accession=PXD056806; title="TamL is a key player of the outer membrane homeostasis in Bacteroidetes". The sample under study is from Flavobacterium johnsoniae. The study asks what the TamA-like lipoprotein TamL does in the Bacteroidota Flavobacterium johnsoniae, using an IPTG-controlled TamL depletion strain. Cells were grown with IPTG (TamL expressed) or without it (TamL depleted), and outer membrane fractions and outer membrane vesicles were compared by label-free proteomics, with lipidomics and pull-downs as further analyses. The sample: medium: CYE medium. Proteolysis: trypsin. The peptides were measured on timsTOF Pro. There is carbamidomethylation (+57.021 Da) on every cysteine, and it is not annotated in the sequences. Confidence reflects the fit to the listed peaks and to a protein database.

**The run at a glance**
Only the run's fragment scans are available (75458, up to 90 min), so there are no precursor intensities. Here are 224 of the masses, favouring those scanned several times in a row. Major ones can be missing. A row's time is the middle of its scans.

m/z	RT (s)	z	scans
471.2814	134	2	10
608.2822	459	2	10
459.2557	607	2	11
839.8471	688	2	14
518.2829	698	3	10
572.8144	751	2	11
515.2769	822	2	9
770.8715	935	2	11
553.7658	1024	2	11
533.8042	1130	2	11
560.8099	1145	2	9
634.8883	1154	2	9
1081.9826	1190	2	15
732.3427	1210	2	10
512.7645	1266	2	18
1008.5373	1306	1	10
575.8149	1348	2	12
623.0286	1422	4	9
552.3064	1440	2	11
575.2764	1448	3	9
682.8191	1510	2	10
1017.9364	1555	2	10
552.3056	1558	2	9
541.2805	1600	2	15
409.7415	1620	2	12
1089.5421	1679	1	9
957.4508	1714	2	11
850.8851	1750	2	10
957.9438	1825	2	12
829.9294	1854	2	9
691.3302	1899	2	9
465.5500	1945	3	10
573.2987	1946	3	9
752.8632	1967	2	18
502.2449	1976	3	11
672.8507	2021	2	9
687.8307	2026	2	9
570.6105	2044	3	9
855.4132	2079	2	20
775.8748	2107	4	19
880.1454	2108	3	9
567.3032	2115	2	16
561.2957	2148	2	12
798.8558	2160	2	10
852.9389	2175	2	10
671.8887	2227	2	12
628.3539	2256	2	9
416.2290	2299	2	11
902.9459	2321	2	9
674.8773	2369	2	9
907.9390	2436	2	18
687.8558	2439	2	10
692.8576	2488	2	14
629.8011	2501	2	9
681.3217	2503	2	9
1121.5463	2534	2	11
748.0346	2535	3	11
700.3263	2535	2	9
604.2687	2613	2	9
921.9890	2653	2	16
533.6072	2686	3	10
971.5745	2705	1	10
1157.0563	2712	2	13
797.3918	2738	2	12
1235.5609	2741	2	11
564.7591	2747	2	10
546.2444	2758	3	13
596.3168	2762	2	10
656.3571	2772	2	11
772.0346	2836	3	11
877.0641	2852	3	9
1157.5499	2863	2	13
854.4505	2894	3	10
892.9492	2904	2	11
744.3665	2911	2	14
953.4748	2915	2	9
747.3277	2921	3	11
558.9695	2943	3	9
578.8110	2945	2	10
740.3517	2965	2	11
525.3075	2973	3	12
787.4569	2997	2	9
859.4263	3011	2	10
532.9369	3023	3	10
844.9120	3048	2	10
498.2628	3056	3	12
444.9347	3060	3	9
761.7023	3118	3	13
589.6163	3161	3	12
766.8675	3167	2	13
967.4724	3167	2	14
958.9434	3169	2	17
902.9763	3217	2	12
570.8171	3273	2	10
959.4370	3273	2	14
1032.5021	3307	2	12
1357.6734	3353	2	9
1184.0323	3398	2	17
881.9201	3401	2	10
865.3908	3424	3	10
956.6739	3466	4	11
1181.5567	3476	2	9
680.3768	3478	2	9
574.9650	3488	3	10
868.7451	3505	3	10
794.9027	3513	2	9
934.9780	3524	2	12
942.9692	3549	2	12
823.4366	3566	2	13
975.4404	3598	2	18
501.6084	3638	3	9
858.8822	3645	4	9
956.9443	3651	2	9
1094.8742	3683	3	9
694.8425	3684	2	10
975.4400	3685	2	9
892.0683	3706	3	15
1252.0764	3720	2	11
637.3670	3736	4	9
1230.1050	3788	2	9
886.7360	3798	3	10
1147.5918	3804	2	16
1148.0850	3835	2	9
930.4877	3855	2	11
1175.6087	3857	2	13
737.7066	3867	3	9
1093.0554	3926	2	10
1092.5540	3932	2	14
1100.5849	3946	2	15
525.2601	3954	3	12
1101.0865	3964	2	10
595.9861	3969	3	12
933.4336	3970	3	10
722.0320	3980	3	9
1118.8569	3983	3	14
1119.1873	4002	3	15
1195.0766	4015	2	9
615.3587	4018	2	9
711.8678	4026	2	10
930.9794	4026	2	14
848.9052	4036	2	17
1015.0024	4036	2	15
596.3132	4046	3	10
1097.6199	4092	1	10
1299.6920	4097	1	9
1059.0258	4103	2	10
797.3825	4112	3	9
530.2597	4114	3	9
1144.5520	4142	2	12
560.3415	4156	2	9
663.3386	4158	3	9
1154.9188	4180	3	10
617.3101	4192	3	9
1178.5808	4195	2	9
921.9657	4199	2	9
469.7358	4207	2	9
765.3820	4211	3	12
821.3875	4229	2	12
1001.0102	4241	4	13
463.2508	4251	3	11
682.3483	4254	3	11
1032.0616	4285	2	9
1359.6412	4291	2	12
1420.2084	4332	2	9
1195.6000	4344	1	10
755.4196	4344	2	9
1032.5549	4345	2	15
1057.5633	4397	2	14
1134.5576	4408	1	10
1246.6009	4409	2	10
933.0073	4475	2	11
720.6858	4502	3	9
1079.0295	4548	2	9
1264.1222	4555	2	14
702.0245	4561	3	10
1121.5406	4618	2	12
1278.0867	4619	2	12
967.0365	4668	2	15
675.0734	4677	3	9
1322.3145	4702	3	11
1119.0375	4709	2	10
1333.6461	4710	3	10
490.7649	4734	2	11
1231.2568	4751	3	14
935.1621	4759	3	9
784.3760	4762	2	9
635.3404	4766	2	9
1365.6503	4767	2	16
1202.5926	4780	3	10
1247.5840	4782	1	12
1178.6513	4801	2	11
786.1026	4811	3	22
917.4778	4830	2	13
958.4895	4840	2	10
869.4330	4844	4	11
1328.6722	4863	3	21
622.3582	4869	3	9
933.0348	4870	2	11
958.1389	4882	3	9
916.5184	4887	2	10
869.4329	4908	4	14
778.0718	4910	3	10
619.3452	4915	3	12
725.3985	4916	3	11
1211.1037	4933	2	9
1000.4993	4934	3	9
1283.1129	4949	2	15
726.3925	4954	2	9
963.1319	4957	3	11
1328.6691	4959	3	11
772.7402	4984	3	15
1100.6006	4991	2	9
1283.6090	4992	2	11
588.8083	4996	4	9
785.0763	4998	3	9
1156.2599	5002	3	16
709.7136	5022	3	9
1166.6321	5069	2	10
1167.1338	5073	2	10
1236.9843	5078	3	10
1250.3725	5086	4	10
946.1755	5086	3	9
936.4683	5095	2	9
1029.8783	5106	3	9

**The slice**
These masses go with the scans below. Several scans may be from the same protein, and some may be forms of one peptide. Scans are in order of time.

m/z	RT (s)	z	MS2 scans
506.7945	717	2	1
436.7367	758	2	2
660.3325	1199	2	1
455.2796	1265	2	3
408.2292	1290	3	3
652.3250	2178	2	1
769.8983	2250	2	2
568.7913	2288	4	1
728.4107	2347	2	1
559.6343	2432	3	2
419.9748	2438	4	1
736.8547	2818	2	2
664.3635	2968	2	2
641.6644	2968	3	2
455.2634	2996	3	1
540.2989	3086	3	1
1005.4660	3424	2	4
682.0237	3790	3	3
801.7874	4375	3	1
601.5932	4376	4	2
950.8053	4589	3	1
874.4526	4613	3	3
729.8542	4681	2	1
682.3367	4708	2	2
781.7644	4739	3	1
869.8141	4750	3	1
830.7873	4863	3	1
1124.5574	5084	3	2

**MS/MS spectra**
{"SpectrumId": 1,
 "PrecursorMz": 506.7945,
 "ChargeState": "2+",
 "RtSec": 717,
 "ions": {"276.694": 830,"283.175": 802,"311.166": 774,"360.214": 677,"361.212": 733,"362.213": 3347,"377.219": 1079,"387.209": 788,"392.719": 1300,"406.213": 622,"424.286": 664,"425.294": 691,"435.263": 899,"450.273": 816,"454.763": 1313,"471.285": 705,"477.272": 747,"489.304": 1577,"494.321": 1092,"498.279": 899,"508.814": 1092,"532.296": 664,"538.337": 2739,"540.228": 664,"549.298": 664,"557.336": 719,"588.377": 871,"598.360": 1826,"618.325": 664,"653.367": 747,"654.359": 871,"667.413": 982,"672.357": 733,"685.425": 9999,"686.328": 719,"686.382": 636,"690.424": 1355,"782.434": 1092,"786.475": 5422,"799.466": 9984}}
Fragment annotation: y3 +VDK = 361.212, y4 +K = 489.304, y5 +V = 588.377, y6 +P = 685.425, y7 +N = 799.466, y4-H2O = 471.285, y6-H2O = 667.413, y7-NH3 = 782.434, p-NH3^2 = 498.279
Peptide matches:
1. NVNPVKVDK [almost certain]
From: Replicative DNA helicase (SAMN05444388_10320, A0A1M7E2D5)

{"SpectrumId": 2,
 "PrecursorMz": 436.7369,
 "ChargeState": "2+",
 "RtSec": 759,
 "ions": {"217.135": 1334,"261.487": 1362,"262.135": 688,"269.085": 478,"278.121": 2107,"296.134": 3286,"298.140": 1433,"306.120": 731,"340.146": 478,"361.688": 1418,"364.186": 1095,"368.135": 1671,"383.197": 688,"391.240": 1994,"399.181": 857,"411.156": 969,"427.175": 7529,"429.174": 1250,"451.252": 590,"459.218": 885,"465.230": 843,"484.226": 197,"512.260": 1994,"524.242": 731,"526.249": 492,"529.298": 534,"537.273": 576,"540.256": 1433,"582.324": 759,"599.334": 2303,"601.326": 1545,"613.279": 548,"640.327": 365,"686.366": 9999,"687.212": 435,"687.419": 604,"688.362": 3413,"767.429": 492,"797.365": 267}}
Fragment annotation: y3 +MIK = 391.240, y5 +AH = 599.334, y6 +S = 686.366, b6 = 613.279, y7-H2O = 767.429, b6-H2O^2 = 298.140, int(SAH) = 296.134, int(AHM) = 340.146, int(SAHM) = 427.175
Peptide matches:
1. SVSAHMIK [almost certain]
From: Polyphosphate kinase (ppk, A0A1M5IBI1)

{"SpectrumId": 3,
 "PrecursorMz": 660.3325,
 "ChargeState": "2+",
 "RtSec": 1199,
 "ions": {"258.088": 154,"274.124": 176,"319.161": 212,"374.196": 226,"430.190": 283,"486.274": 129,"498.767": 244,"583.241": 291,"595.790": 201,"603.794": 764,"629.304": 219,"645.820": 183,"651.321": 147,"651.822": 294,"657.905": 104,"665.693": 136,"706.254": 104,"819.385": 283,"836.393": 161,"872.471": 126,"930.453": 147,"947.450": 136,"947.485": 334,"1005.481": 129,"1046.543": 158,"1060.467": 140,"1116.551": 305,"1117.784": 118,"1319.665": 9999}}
Fragment annotation: y3 +DGK = 319.161, y8 = 947.485, y9 +V = 1046.543, y10^2 +C = 603.794, b2 +IC = 274.124, b4 +VI = 486.274, b7 +ERT = 872.471, b9 +ED = 1116.551, y4-H2O = 430.190, y8-NH3 = 930.453, p-H2O^2 = 651.321, p-NH3^2 = 651.822, p = 1319.665
Peptide matches:
1. ICVIERTEDGK [highly likely]
From: Polyphosphate kinase (ppk, A0A1M5IBI1)

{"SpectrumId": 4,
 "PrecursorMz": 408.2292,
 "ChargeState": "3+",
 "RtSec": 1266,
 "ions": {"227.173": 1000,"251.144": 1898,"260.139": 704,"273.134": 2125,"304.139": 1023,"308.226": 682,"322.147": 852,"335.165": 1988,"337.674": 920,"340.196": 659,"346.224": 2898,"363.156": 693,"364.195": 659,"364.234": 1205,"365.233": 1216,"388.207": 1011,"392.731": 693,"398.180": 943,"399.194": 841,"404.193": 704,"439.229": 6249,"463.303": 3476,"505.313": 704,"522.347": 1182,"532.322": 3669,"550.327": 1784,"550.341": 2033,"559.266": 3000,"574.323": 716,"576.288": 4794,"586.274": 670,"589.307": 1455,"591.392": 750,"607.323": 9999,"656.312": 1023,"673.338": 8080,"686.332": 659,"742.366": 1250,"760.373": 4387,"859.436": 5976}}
Fragment annotation: y3 +YTR = 439.229, y4 +H = 576.288, y5 +P = 673.338, y6 +S = 760.373, y7 +V = 859.436, b3 +HLI = 364.234, b4 +V = 463.303, b5 +S = 550.341, b7^2 +PH = 392.731, y4-NH3 = 559.266, y5-NH3 = 656.312, y6-H2O = 742.366, b3-H2O = 346.224, b5-H2O = 532.322, int(PHY) = 398.180
Peptide matches:
1. HLIVSPHYTR [almost certain]
From: Polyphosphate kinase (ppk, A0A1M5IBI1)

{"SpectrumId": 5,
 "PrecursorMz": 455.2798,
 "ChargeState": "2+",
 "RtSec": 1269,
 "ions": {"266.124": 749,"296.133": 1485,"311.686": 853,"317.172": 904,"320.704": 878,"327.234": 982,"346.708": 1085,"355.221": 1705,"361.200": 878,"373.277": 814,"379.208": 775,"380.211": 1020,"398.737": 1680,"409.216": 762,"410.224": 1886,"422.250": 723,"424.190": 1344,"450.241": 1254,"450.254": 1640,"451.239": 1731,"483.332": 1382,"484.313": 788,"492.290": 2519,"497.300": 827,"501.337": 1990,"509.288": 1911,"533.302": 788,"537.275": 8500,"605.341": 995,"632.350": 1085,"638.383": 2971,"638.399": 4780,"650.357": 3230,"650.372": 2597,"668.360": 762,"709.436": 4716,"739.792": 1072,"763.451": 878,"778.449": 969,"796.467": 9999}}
Fragment annotation: y3 +LIK = 373.277, y4 +Q = 501.337, y5 +H = 638.399, y6 +A = 709.436, y6^2 = 355.221, y7 +S = 796.467, y7^2 = 398.737, b4 = 409.216, b5 +Q = 537.275, b6 +L = 650.357, b7 +I = 763.451, y4-H2O = 483.332, y4-NH3 = 484.313, y6-NH3^2 = 346.708, y7-H2O = 778.449, b6-H2O = 632.350, b6-NH3^2 = 317.172, int(HQ) = 266.124, int(SAH) = 296.133, int(HQL) = 379.208, int(HQLI) = 492.290
Peptide matches:
1. ISAHQLIK [almost certain]
From: Polyphosphate kinase (ppk, A0A1M5IBI1)

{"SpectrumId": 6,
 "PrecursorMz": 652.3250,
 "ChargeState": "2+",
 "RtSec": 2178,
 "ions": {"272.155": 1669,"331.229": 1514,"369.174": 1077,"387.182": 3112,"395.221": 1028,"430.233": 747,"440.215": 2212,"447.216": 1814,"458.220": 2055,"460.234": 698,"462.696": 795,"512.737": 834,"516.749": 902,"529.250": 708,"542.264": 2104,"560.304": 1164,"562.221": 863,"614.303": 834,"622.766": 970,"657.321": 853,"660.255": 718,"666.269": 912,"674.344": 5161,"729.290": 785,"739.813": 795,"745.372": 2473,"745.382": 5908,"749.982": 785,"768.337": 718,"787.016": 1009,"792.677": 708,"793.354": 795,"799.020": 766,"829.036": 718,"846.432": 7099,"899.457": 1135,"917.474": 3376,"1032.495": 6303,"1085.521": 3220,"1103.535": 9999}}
Fragment annotation: y4 = 447.216, y5 +L = 560.304, y6 +N = 674.344, y7 +A = 745.382, y8 +T = 846.432, y9 +A = 917.474, y10 +D = 1032.495, y10^2 = 516.749, y11 +A = 1103.535, b4 = 387.182, b5 +A = 458.220, y6-NH3 = 657.321, y9-H2O = 899.457, y11-H2O = 1085.521, b4-H2O = 369.174, b5-H2O = 440.215
Peptide matches:
1. SLADATANLEGNK [almost certain]
From: Multifunctional fusion protein (secDF, Q5I6C2)

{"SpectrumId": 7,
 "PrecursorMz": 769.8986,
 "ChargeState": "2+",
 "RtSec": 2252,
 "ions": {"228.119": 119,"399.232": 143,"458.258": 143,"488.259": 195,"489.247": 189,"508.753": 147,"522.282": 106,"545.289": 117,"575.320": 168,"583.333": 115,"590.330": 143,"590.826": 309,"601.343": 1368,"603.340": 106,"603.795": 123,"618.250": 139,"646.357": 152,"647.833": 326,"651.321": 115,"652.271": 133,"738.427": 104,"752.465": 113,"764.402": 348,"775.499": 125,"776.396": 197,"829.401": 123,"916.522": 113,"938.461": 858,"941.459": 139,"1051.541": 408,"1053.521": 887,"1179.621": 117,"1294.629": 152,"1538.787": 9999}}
Fragment annotation: y6 = 575.320, y7 +A = 646.357, y9 +YE = 938.461, y10 +L = 1051.541, y11 +K = 1179.621, y11^2 = 590.330, y12^2 +D = 647.833, b4 = 488.259, b5 +L = 601.343, b6 +Y = 764.402, b5-H2O = 583.333, p = 1538.787
Peptide matches:
1. MIDKLYEASNAGVK [almost certain]
From: Polyphosphate kinase (ppk, A0A1M5IBI1)

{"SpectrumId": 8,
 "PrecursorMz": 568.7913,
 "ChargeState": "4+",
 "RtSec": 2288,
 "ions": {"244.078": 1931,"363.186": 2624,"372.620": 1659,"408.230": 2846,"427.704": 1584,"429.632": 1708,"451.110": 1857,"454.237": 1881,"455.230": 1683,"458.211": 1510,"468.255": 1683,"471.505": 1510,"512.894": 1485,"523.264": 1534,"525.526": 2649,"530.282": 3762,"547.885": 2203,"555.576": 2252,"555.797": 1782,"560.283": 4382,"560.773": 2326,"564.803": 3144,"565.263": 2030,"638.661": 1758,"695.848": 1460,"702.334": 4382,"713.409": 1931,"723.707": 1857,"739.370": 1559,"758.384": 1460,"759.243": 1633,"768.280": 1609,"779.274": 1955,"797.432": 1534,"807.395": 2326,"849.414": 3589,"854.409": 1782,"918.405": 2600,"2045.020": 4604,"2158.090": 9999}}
Fragment annotation: y9^2 = 564.803, y17 = 2045.020, y18 +L = 2158.090, y9-H2O^2 = 555.797
Peptide matches:
1. NLDGRVEVTCPVYDHEIKK [about even]
From: Polyphosphate kinase (ppk, A0A1M5IBI1), if the peptide is right

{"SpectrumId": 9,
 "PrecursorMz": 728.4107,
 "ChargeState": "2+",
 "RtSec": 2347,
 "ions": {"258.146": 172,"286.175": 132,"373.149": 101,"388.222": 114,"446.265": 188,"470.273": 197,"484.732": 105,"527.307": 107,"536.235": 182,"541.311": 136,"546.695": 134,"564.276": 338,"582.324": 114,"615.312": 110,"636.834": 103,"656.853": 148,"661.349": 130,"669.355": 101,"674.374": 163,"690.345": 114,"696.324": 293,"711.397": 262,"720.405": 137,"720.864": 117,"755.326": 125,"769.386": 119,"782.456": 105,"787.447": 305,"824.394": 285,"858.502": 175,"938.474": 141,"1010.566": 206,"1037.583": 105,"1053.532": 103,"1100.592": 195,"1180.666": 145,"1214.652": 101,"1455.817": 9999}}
Fragment annotation: y4 = 446.265, y6 +VE = 674.374, y7 +I = 787.447, y8 +A = 858.502, y10 +NQ = 1100.592, y11 +N = 1214.652, b4 = 470.273, b6 +QA = 669.355, b7 +I = 782.456, b9 +VE = 1010.566, b10^2 +A = 541.311, b11 +V = 1180.666, y2-H2O = 258.146, b11-NH3^2 = 582.324, p = 1455.817
Peptide matches:
1. KLNNQAIVEAVEK [highly likely]
From: Transketolase (SAMN05444388_10327, A0A1M5KEY9)

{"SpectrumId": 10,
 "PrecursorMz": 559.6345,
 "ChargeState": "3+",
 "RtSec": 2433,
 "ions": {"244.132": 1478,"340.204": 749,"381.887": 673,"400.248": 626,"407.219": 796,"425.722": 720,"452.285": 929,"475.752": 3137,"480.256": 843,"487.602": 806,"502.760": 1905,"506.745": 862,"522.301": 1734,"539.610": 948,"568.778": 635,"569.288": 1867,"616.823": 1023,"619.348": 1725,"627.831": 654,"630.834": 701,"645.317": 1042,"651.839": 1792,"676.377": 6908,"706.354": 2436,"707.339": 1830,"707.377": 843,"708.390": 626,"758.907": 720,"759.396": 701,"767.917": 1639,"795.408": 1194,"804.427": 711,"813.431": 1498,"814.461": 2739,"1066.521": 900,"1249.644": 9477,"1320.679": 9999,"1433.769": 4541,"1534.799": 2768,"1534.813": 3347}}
Fragment annotation: y4 = 522.301, y5 +P = 619.348, y6 +G = 676.377, y7 +H = 813.431, y7^2 = 407.219, y8^2 +H = 475.752, y10^2 +AD = 568.778, y11 +L = 1249.644, y12 +A = 1320.679, y13 +I = 1433.769, y14 +T = 1534.813, y14^2 = 767.917, b3 +AAT = 244.132, y11-NH3^2 = 616.823, y12-H2O^2 = 651.839, y13-H2O^2 = 708.390, y14-H2O^2 = 758.907, y14-NH3^2 = 759.396, b12-H2O^2 = 569.288
Peptide matches:
1. AATIALADHHGPAYLR [about even]
2. AATLALADHHGPAYLR [about even]
From: Transketolase (SAMN05444388_10327, A0A1M5KEY9)

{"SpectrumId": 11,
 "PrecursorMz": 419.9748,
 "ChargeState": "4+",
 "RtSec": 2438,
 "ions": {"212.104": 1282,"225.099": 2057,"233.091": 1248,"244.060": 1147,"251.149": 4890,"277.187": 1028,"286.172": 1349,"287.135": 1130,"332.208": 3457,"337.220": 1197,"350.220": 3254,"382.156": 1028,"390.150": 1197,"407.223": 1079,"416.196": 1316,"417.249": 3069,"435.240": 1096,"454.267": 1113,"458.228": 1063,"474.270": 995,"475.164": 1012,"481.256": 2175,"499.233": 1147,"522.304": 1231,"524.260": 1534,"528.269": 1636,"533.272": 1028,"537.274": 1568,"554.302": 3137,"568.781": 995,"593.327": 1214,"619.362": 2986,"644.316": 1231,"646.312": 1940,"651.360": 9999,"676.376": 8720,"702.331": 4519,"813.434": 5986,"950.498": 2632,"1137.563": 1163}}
Fragment annotation: y4 = 522.304, y5 +P = 619.362, y6 +G = 676.376, y7 +H = 813.434, y7^2 = 407.223, y8 +H = 950.498, y9^2 +D = 533.272, y10^2 +A = 568.781, y9-H2O^2 = 524.260, b12-H2O = 1137.563, int(DHH) = 390.150
Peptide matches:
1. AATIALADHHGPAYLR [about even]
2. AATLALADHHGPAYLR [about even]
From: Transketolase (SAMN05444388_10327, A0A1M5KEY9)

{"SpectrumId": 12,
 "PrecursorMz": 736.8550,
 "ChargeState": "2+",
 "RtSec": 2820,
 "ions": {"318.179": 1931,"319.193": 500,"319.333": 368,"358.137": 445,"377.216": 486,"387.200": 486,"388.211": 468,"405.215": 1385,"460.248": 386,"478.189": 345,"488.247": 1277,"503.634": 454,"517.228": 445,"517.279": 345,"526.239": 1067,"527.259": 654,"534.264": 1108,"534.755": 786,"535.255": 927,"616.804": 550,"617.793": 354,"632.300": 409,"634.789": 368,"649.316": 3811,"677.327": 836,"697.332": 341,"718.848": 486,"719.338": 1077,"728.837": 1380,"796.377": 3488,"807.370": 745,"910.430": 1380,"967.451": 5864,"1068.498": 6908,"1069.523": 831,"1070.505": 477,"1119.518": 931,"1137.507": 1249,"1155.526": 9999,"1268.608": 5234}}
Fragment annotation: y3 +TAK = 319.193, y6 +NES = 649.316, y7 +F = 796.377, y8 +N = 910.430, y9 +G = 967.451, y10 +T = 1068.498, y10^2 = 534.755, y11 +S = 1155.526, y12 +I = 1268.608, b3 +GFI = 318.179, b4 +S = 405.215, b7 +TGN = 677.327, y6-NH3 = 632.300, y10-NH3^2 = 526.239, b4-H2O = 387.200, b5-H2O = 488.247, b8-NH3 = 807.370, b11-NH3 = 1137.507, a4 = 377.216, y10^2 iso1 = 535.255
Peptide matches:
1. GFISTGNFNESTAK [almost certain]
From: Polyphosphate kinase (ppk, A0A1M5IBI1)

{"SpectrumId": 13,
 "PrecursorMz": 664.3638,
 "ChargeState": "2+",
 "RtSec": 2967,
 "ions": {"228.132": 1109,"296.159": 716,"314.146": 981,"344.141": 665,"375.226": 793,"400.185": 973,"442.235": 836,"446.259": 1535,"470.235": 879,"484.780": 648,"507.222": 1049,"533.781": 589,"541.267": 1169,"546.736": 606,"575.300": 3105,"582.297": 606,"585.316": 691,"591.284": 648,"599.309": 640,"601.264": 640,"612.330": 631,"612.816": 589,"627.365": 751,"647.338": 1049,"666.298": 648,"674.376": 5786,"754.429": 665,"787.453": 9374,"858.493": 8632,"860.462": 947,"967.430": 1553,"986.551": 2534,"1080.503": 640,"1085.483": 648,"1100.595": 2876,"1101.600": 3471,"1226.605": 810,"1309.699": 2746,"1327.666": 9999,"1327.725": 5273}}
Relative to scan 9, this peptide measures about 128.09 Da lighter. Recurring here: scan 9's y4, y6, y7, y8 and y10. Shifted by that mass: that scan's b6 to 541.267 (b5 here).
Fragment annotation: y3 +VEK = 375.226, y4 +A = 446.259, y5 +E = 575.300, y6 +V = 674.376, y7 +I = 787.453, y8 +A = 858.493, y9 +Q = 986.551, y10 +N = 1100.595, b2 +LN = 228.132, b4 +NQ = 470.235, b5 +A = 541.267, y9-H2O^2 = 484.780, y11-NH3^2 = 599.309, p = 1327.725, int(NQA) = 314.146, y10 iso1 = 1101.600
Peptide matches:
1. LNNQAIVEAVEK [almost certain]
From: Transketolase (SAMN05444388_10327, A0A1M5KEY9)

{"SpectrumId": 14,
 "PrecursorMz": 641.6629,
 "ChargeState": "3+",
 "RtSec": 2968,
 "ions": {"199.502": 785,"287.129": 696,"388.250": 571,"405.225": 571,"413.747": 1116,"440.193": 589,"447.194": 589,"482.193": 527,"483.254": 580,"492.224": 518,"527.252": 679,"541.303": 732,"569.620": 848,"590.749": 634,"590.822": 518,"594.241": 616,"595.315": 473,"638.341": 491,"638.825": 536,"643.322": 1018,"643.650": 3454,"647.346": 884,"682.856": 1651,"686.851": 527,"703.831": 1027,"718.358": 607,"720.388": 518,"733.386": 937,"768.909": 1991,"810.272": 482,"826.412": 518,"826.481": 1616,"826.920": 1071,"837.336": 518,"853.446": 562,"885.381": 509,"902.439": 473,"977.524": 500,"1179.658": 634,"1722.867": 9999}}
Compared with scan 6, the neutral mass is about 619.33 Da heavier. Moved by the same mass, divided by the ion's charge: that scan's y5 to 1179.658 (y10 here), y10^2 to 826.412 (y15^2 here), y11 to 1722.867 (y16 here).
Fragment annotation: y5 = 638.341, y10 = 1179.658, y11^2 +N = 647.346, y12^2 +A = 682.856, y13^2 +T = 733.386, y14^2 +A = 768.909, y15^2 +D = 826.412, y16 +A = 1722.867, b13^2 = 643.322, y11-NH3^2 = 638.825
Peptide matches:
1. SLADATANLEGNKTYLNK [highly likely]
From: Multifunctional fusion protein (secDF, Q5I6C2)

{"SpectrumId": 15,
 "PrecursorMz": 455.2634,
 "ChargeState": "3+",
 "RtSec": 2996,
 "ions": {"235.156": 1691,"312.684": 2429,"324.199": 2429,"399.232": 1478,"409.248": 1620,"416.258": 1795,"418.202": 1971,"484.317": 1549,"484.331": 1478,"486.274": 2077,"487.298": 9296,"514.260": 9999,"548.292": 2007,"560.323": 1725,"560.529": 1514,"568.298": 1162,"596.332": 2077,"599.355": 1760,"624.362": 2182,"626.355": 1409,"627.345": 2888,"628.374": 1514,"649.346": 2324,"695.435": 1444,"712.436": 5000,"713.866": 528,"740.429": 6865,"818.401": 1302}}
Fragment annotation: y4 = 416.258, y5 +A = 487.298, y6 +H = 624.362, y6^2 = 312.684, b4 = 514.260, b5 +I = 627.345, b6 +L = 740.429, y4-NH3 = 399.232, a6 = 712.436
Peptide matches:
1. IDREILHALAGR [highly likely]
From: Polyphosphate kinase (ppk, A0A1M5IBI1)

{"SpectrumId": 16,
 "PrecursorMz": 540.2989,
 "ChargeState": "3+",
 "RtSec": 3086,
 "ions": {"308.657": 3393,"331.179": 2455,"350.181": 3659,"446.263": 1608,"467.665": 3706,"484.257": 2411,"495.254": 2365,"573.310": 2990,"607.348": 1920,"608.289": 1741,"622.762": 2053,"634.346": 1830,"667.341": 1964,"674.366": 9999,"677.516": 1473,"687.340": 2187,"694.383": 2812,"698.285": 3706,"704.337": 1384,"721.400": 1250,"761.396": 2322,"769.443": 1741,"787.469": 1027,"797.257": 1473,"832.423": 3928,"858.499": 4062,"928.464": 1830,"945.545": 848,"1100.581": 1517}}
Compared with scan 9, the neutral mass is about 163.07 Da heavier. Recurring here: scan 9's y4, y6, y8 and y10. Shifted by that mass: that scan's b6 to 832.423 (b7 here).
Fragment annotation: y4 = 446.263, y6 +VE = 674.366, y7 +I = 787.469, y8 +A = 858.499, y10 +NQ = 1100.581, b6 = 761.396, b7 +A = 832.423, y7-H2O = 769.443, b5-NH3^2 = 308.657
Peptide matches:
1. YKLNNQAIVEAVEK [highly likely]
From: Transketolase (SAMN05444388_10327, A0A1M5KEY9)

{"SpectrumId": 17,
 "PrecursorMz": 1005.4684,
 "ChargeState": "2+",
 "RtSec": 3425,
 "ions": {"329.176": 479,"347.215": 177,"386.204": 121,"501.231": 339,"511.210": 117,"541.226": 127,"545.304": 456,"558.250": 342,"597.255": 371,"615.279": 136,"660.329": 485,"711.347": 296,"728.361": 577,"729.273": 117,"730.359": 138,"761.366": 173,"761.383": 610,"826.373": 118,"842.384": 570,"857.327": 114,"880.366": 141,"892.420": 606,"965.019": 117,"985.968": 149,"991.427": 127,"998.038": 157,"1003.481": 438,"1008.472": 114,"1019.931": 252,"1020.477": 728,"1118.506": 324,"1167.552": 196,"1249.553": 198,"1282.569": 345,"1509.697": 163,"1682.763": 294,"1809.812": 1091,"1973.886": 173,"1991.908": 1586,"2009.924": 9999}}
Fragment annotation: y5 = 545.304, y6 +D = 660.329, y7 +T = 761.383, y8 +M = 892.420, y9 +Q = 1020.477, y10 +F = 1167.552, y11 +D = 1282.569, y14 +GGI = 1509.697, y17 +QGD = 1809.812, b3 +SLQ = 329.176, b4 +G = 386.204, b5 +D = 501.231, b6 +G = 558.250, b7 +G = 615.279, b8 +I = 728.361, b11 +DFQ = 1118.506, b12 +M = 1249.553, b6-NH3 = 541.226, b7-H2O = 597.255, b9-NH3 = 826.373, p = 2009.924
Peptide matches:
1. SLQGDGGIDFQMTDAQAQK [almost certain]
From: Multifunctional fusion protein (secDF, Q5I6C2)

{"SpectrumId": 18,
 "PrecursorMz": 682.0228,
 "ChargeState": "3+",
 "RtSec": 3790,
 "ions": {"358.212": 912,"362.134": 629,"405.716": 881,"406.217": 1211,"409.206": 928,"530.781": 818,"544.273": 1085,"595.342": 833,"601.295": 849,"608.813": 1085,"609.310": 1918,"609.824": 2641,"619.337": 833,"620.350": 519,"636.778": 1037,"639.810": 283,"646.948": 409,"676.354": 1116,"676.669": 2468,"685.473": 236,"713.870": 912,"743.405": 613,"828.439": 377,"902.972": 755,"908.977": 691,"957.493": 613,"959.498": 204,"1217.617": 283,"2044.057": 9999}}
Fragment annotation: y5 = 595.342, y8 +QSF = 957.493, y10 +PY = 1217.617, y10^2 = 609.310, b5 = 619.337, b9^2 = 544.273, y7-H2O^2 = 406.217, b7-NH3^2 = 405.716, p-NH3^3 = 676.354
Peptide matches:
1. KDYLVHAPYQSFAYLTK [highly likely]
From: Polyphosphate kinase (ppk, A0A1M5IBI1)

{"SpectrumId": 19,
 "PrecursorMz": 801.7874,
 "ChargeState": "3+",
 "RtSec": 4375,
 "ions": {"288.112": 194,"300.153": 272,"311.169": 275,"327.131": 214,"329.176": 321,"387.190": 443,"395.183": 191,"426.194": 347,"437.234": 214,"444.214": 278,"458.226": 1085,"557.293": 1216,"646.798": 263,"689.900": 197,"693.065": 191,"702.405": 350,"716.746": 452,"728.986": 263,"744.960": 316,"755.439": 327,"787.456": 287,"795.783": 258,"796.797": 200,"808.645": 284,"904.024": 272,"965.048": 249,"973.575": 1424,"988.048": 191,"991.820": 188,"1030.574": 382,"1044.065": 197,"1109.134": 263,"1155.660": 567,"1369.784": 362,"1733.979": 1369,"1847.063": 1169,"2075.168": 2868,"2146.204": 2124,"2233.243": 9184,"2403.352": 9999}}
Fragment annotation: y6 = 702.405, y10 = 1155.660, y12 +TI = 1369.784, y15 +NIH = 1733.979, y16 +I = 1847.063, y17^2 +V = 973.575, y18 +E = 2075.168, y19 +A = 2146.204, y20 +S = 2233.243, b4 = 329.176, b5 +E = 458.226, b6 +V = 557.293, y17-NH3^2 = 965.048, b4-H2O = 311.169, p-H2O^3 = 795.783, p = 2403.352, int(AEV) = 300.153, int(SAEV) = 387.190
Peptide matches:
1. GISAEVINIHTIKPLDEEAILK [highly likely]
From: Transketolase (SAMN05444388_10327, A0A1M5KEY9)

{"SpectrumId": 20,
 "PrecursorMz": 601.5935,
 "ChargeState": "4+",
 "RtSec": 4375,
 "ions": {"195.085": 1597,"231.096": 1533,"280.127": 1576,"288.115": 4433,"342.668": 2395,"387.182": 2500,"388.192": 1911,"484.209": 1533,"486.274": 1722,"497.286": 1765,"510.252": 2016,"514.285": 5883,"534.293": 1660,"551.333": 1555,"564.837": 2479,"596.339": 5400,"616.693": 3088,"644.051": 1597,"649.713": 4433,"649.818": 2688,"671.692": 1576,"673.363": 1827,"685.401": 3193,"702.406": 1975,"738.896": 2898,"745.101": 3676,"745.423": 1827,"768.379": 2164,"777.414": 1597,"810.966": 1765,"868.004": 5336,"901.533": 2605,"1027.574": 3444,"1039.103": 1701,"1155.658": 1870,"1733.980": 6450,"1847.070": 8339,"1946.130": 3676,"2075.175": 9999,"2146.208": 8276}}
The same neutral mass as scan 19, in a different charge state and at about the same time. The peaks in common include that scan's y6, y10, y15, y16, y18 and y19.
Fragment annotation: y6 = 702.406, y9 +PLD = 1027.574, y9^2 = 514.285, y10 +K = 1155.658, y12^2 +TI = 685.401, y15 +NIH = 1733.980, y16 +I = 1847.070, y17 +V = 1946.130, y18 +E = 2075.175, y19 +A = 2146.208, y20^3 +S = 745.101, y13-NH3^2 = 745.423
Peptide matches:
1. GISAEVINIHTIKPLDEEAILK [highly likely]
From: Transketolase (SAMN05444388_10327, A0A1M5KEY9)

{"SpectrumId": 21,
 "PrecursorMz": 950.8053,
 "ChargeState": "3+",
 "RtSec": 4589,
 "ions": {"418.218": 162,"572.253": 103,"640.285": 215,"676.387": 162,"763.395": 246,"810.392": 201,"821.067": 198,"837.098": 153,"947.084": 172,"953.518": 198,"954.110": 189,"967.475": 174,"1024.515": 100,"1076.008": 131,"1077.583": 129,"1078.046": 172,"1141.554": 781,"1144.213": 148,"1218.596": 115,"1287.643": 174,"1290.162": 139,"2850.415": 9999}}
Fragment annotation: y14^2 = 763.395, b6 = 640.285, b8 +GL = 810.392, b10 +TL = 1024.515, p = 2850.415
Peptide matches:
1. ICASHAGLTLGEDGATHQILEDIGLMK [about even]
From: Transketolase (SAMN05444388_10327, A0A1M5KEY9), if the peptide is right

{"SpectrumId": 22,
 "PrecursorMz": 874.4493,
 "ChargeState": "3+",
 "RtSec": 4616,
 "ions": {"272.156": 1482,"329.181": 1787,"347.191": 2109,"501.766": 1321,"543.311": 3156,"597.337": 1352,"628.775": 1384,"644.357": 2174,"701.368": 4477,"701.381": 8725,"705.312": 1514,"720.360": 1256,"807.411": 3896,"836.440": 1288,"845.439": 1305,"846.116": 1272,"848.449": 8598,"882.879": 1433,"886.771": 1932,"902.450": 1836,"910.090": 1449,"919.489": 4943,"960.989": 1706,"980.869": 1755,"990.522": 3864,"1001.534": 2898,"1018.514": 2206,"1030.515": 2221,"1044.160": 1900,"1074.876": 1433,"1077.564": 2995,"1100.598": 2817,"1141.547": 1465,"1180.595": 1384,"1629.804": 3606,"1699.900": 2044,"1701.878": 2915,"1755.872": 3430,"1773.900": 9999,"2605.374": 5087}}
Fragment annotation: y3 +EAK = 347.191, y5 +PV = 543.311, y5^2 = 272.156, y6 +T = 644.357, y7 +G = 701.381, y8 +F = 848.449, y9 +A = 919.489, y10 +A = 990.522, y11 +S = 1077.564, b8 = 902.450, b9 +V = 1001.534, b10 +V = 1100.598, b17 = 1773.900, b18^2 +F = 960.989, y3-H2O = 329.181, y17-H2O = 1701.878, b5-H2O = 597.337, b15-H2O^2 = 807.411, b17-H2O = 1755.872
Peptide matches:
1. FEKPIDATVVSDELSAAFGTPVEAK [highly likely]
From: Multifunctional fusion protein (secDF, Q5I6C2)

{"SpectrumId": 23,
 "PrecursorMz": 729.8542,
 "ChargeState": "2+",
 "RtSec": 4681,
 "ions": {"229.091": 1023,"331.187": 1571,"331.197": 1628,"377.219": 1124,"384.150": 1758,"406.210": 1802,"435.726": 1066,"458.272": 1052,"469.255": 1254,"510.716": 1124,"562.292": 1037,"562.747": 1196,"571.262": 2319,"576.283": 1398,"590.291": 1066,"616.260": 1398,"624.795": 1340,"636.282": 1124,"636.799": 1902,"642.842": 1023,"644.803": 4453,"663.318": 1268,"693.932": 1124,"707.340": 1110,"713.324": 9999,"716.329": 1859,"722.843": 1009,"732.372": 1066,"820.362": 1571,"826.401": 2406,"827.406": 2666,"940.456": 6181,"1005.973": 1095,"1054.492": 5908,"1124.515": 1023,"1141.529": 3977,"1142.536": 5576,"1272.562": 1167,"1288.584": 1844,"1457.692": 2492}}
Fragment annotation: y3 +FFR = 469.255, y5 +DE = 713.324, y6 +L = 826.401, y7 +N = 940.456, y8 +N = 1054.492, y9 +S = 1141.529, y9^2 = 571.262, y10 +F = 1288.584, y10^2 = 644.803, y9-NH3 = 1124.515, y9-NH3^2 = 562.747, y10-NH3^2 = 636.282, b6-NH3 = 616.260, int(NN) = 229.091, y9 iso1 = 1142.536
Peptide matches:
1. GIFSNNLDEFFR [almost certain]
From: Polyphosphate kinase (ppk, A0A1M5IBI1)

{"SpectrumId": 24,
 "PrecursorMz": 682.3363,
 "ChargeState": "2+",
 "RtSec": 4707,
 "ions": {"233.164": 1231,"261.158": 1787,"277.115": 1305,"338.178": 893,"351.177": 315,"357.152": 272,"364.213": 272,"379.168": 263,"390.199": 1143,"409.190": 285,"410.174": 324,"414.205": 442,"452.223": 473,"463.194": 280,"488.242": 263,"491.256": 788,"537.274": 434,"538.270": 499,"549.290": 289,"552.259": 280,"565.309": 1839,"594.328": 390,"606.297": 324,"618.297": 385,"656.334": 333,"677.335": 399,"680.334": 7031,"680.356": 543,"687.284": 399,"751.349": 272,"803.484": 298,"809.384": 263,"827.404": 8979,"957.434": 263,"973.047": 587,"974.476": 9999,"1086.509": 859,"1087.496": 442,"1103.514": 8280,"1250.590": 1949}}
Fragment annotation: y2 +YR = 338.178, y3 +N = 452.223, y4 +I = 565.309, y5 +D = 680.334, y6 +F = 827.404, y6^2 = 414.205, y7 +F = 974.476, y8 +E = 1103.514, y8^2 = 552.259, y9 +F = 1250.590, b2 +IF = 261.158, b3 +E = 390.199, b4 +F = 537.274, y6-H2O = 809.384, y7-NH3 = 957.434, a2 = 233.164
Peptide matches:
1. IFEFFDINYR [almost certain]
From: Polyphosphate kinase (ppk, A0A1M5IBI1)

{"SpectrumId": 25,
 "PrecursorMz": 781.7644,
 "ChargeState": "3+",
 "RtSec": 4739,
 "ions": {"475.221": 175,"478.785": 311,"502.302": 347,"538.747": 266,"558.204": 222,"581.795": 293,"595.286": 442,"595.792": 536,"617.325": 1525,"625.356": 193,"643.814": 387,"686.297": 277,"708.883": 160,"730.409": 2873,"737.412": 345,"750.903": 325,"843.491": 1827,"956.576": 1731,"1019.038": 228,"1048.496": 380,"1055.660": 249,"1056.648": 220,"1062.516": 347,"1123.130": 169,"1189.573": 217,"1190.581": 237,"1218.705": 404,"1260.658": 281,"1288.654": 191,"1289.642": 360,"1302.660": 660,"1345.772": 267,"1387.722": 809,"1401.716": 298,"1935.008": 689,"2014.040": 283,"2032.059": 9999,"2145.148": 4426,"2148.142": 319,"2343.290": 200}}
Fragment annotation: y4 = 502.302, y5 +D = 617.325, y6 +I = 730.409, y7 +L = 843.491, y8 +I = 956.576, y8^2 = 478.785, y9 +V = 1055.660, y10 +Y = 1218.705, y16 = 1935.008, y17 +P = 2032.059, y18 +L = 2145.148, b6 = 625.356, b11 = 1288.654, b12 +V = 1387.722, b13^2 +I = 750.903, y17-H2O = 2014.040, p = 2343.290, int(PSEDE) = 558.204, int(PSEDEK) = 686.297
Peptide matches:
1. VVLPSEDEKQYVILIDDVIR [almost certain]
From: Polyphosphate kinase (ppk, A0A1M5IBI1)

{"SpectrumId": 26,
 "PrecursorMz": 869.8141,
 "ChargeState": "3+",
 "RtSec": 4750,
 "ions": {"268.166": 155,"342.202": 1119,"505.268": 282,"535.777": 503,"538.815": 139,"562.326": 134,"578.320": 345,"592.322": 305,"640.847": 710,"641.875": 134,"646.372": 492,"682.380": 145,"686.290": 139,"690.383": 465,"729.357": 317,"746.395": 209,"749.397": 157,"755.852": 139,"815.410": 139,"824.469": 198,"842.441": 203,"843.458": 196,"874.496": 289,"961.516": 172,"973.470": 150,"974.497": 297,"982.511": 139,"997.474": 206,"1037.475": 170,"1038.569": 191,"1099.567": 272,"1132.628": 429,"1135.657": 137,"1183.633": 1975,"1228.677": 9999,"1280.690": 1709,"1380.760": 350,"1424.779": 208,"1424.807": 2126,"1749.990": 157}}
Fragment annotation: y6 = 646.372, y8 +LD = 874.496, y9 +S = 961.516, y12 +PGL = 1228.677, y14 +PV = 1424.807, b3 +DLL = 342.202, b4 +Y = 505.268, b9^2 = 535.777, b10 +L = 1183.633, b10^2 = 592.322, b11 +P = 1280.690, b11^2 = 640.847, b12^2 +V = 690.383, int(PGL) = 268.166
Peptide matches:
1. DLLYKPNEPLPVPGLSLDGSILEK [highly likely]
From: Polyphosphate kinase (ppk, A0A1M5IBI1)

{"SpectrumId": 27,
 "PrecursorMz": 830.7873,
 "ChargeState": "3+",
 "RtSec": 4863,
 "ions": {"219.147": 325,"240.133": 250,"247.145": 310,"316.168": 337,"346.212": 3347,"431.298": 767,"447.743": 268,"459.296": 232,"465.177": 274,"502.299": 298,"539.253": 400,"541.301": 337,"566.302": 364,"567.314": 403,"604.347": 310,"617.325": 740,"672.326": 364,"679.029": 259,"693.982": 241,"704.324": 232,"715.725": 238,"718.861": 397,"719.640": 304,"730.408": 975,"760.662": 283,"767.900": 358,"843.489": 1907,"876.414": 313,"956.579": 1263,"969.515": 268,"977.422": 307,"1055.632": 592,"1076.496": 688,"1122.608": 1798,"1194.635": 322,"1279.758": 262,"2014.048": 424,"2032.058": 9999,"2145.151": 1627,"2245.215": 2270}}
Against scan 25, this peptide measures about 147.07 Da heavier. The peaks in common include scan 25's y4, y5, y6, y7, y8, y17 and y18.
Fragment annotation: y4 = 502.299, y5 +D = 617.325, y6 +I = 730.408, y7 +L = 843.489, y8 +I = 956.579, y9 +V = 1055.632, y17 = 2032.058, y18 +L = 2145.151, y19^2 +V = 1122.608, b2 +FV = 247.145, b3 +V = 346.212, b4 +L = 459.296, b13^2 = 767.900, y17-H2O = 2014.048, a2 = 219.147, a4 = 431.298
Peptide matches:
1. FVVLPSEDEKQYVILIDDVIR [highly likely]
From: Polyphosphate kinase (ppk, A0A1M5IBI1)

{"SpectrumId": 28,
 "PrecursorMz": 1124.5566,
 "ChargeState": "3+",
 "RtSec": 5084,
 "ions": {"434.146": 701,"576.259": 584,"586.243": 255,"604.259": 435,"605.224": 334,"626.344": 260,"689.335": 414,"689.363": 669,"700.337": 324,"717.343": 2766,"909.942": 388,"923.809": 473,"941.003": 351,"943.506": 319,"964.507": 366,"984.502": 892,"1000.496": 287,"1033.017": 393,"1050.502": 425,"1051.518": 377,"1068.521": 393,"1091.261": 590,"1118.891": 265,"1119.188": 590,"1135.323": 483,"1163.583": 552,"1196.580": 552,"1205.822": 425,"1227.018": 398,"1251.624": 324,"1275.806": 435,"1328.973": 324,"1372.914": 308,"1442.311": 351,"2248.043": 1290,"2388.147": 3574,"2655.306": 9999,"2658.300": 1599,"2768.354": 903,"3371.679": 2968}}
Fragment annotation: y21 = 2388.147, y24 +PGI = 2655.306, b5 = 604.259, b6 +I = 717.343, b9 +PGI = 984.502, b5-H2O = 586.243
Peptide matches:
1. GICCLIPGIPGMSENIEAISIVDNYLEHTR [about even]
From: Polyphosphate kinase (ppk, A0A1M5IBI1), if the peptide is right

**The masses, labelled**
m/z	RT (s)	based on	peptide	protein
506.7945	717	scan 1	NVNPVKVDK	Replicative DNA helicase (A0A1M7E2D5)
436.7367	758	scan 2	SVSAHMIK	ppk
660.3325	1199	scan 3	ICVIERTEDGK	ppk
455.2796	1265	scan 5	ISAHQLIK	ppk
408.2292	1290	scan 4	HLIVSPHYTR	ppk
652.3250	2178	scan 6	SLADATANLEGNK	secDF
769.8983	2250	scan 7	MIDKLYEASNAGVK	ppk
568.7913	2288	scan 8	NLDGRVEVTCPVYDHEIKK (uncertain)	ppk, if the peptide is right
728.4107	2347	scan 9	KLNNQAIVEAVEK	Transketolase (A0A1M5KEY9)
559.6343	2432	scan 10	AATIALADHHGPAYLR (I or L uncertain)	Transketolase (A0A1M5KEY9)
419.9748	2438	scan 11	AATIALADHHGPAYLR (I or L uncertain)	Transketolase (A0A1M5KEY9)
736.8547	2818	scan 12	GFISTGNFNESTAK	ppk
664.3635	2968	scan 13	LNNQAIVEAVEK	Transketolase (A0A1M5KEY9)
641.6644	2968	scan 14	SLADATANLEGNKTYLNK	secDF
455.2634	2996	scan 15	IDREILHALAGR	ppk
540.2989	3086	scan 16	YKLNNQAIVEAVEK	Transketolase (A0A1M5KEY9)
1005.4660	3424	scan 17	SLQGDGGIDFQMTDAQAQK	secDF
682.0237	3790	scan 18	KDYLVHAPYQSFAYLTK	ppk
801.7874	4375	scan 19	GISAEVINIHTIKPLDEEAILK	Transketolase (A0A1M5KEY9)
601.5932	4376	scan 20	GISAEVINIHTIKPLDEEAILK	Transketolase (A0A1M5KEY9)
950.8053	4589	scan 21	ICASHAGLTLGEDGATHQILEDIGLMK (uncertain)	Transketolase (A0A1M5KEY9), if the peptide is right
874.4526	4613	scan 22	FEKPIDATVVSDELSAAFGTPVEAK	secDF
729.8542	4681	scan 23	GIFSNNLDEFFR	ppk
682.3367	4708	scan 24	IFEFFDINYR	ppk
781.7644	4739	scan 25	VVLPSEDEKQYVILIDDVIR	ppk
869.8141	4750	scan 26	DLLYKPNEPLPVPGLSLDGSILEK	ppk
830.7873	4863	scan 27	FVVLPSEDEKQYVILIDDVIR	ppk
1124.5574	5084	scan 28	GICCLIPGIPGMSENIEAISIVDNYLEHTR (uncertain)	ppk, if the peptide is right

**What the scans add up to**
- Scans 2, 3, 4, 5, 7, 12, 15, 18, 23, 24, 25, 26 and 27: 13 peptides of Polyphosphate kinase (ppk, A0A1M5IBI1). These scans cover residues 39-50, 73-80, 183-203, 217-224, 308-331, 335-351, 434-444, 449-462, 483-492, 498-507, 514-525 and 541-554 of its 692 residues. Scans 8 and 28 may belong here too.
- Scans 6, 14, 17 and 22: 4 peptides of Multifunctional fusion protein (secDF, Q5I6C2). These scans cover residues 113-130, 155-173 and 715-739 of its 991 residues.
- Scans 9, 10, 11, 13, 16, 19 and 20: 5 peptides of Transketolase (SAMN05444388_10327, A0A1M5KEY9). These scans cover residues 152-167, 220-241 and 299-312 of its 317 residues. Scan 21 may belong here too.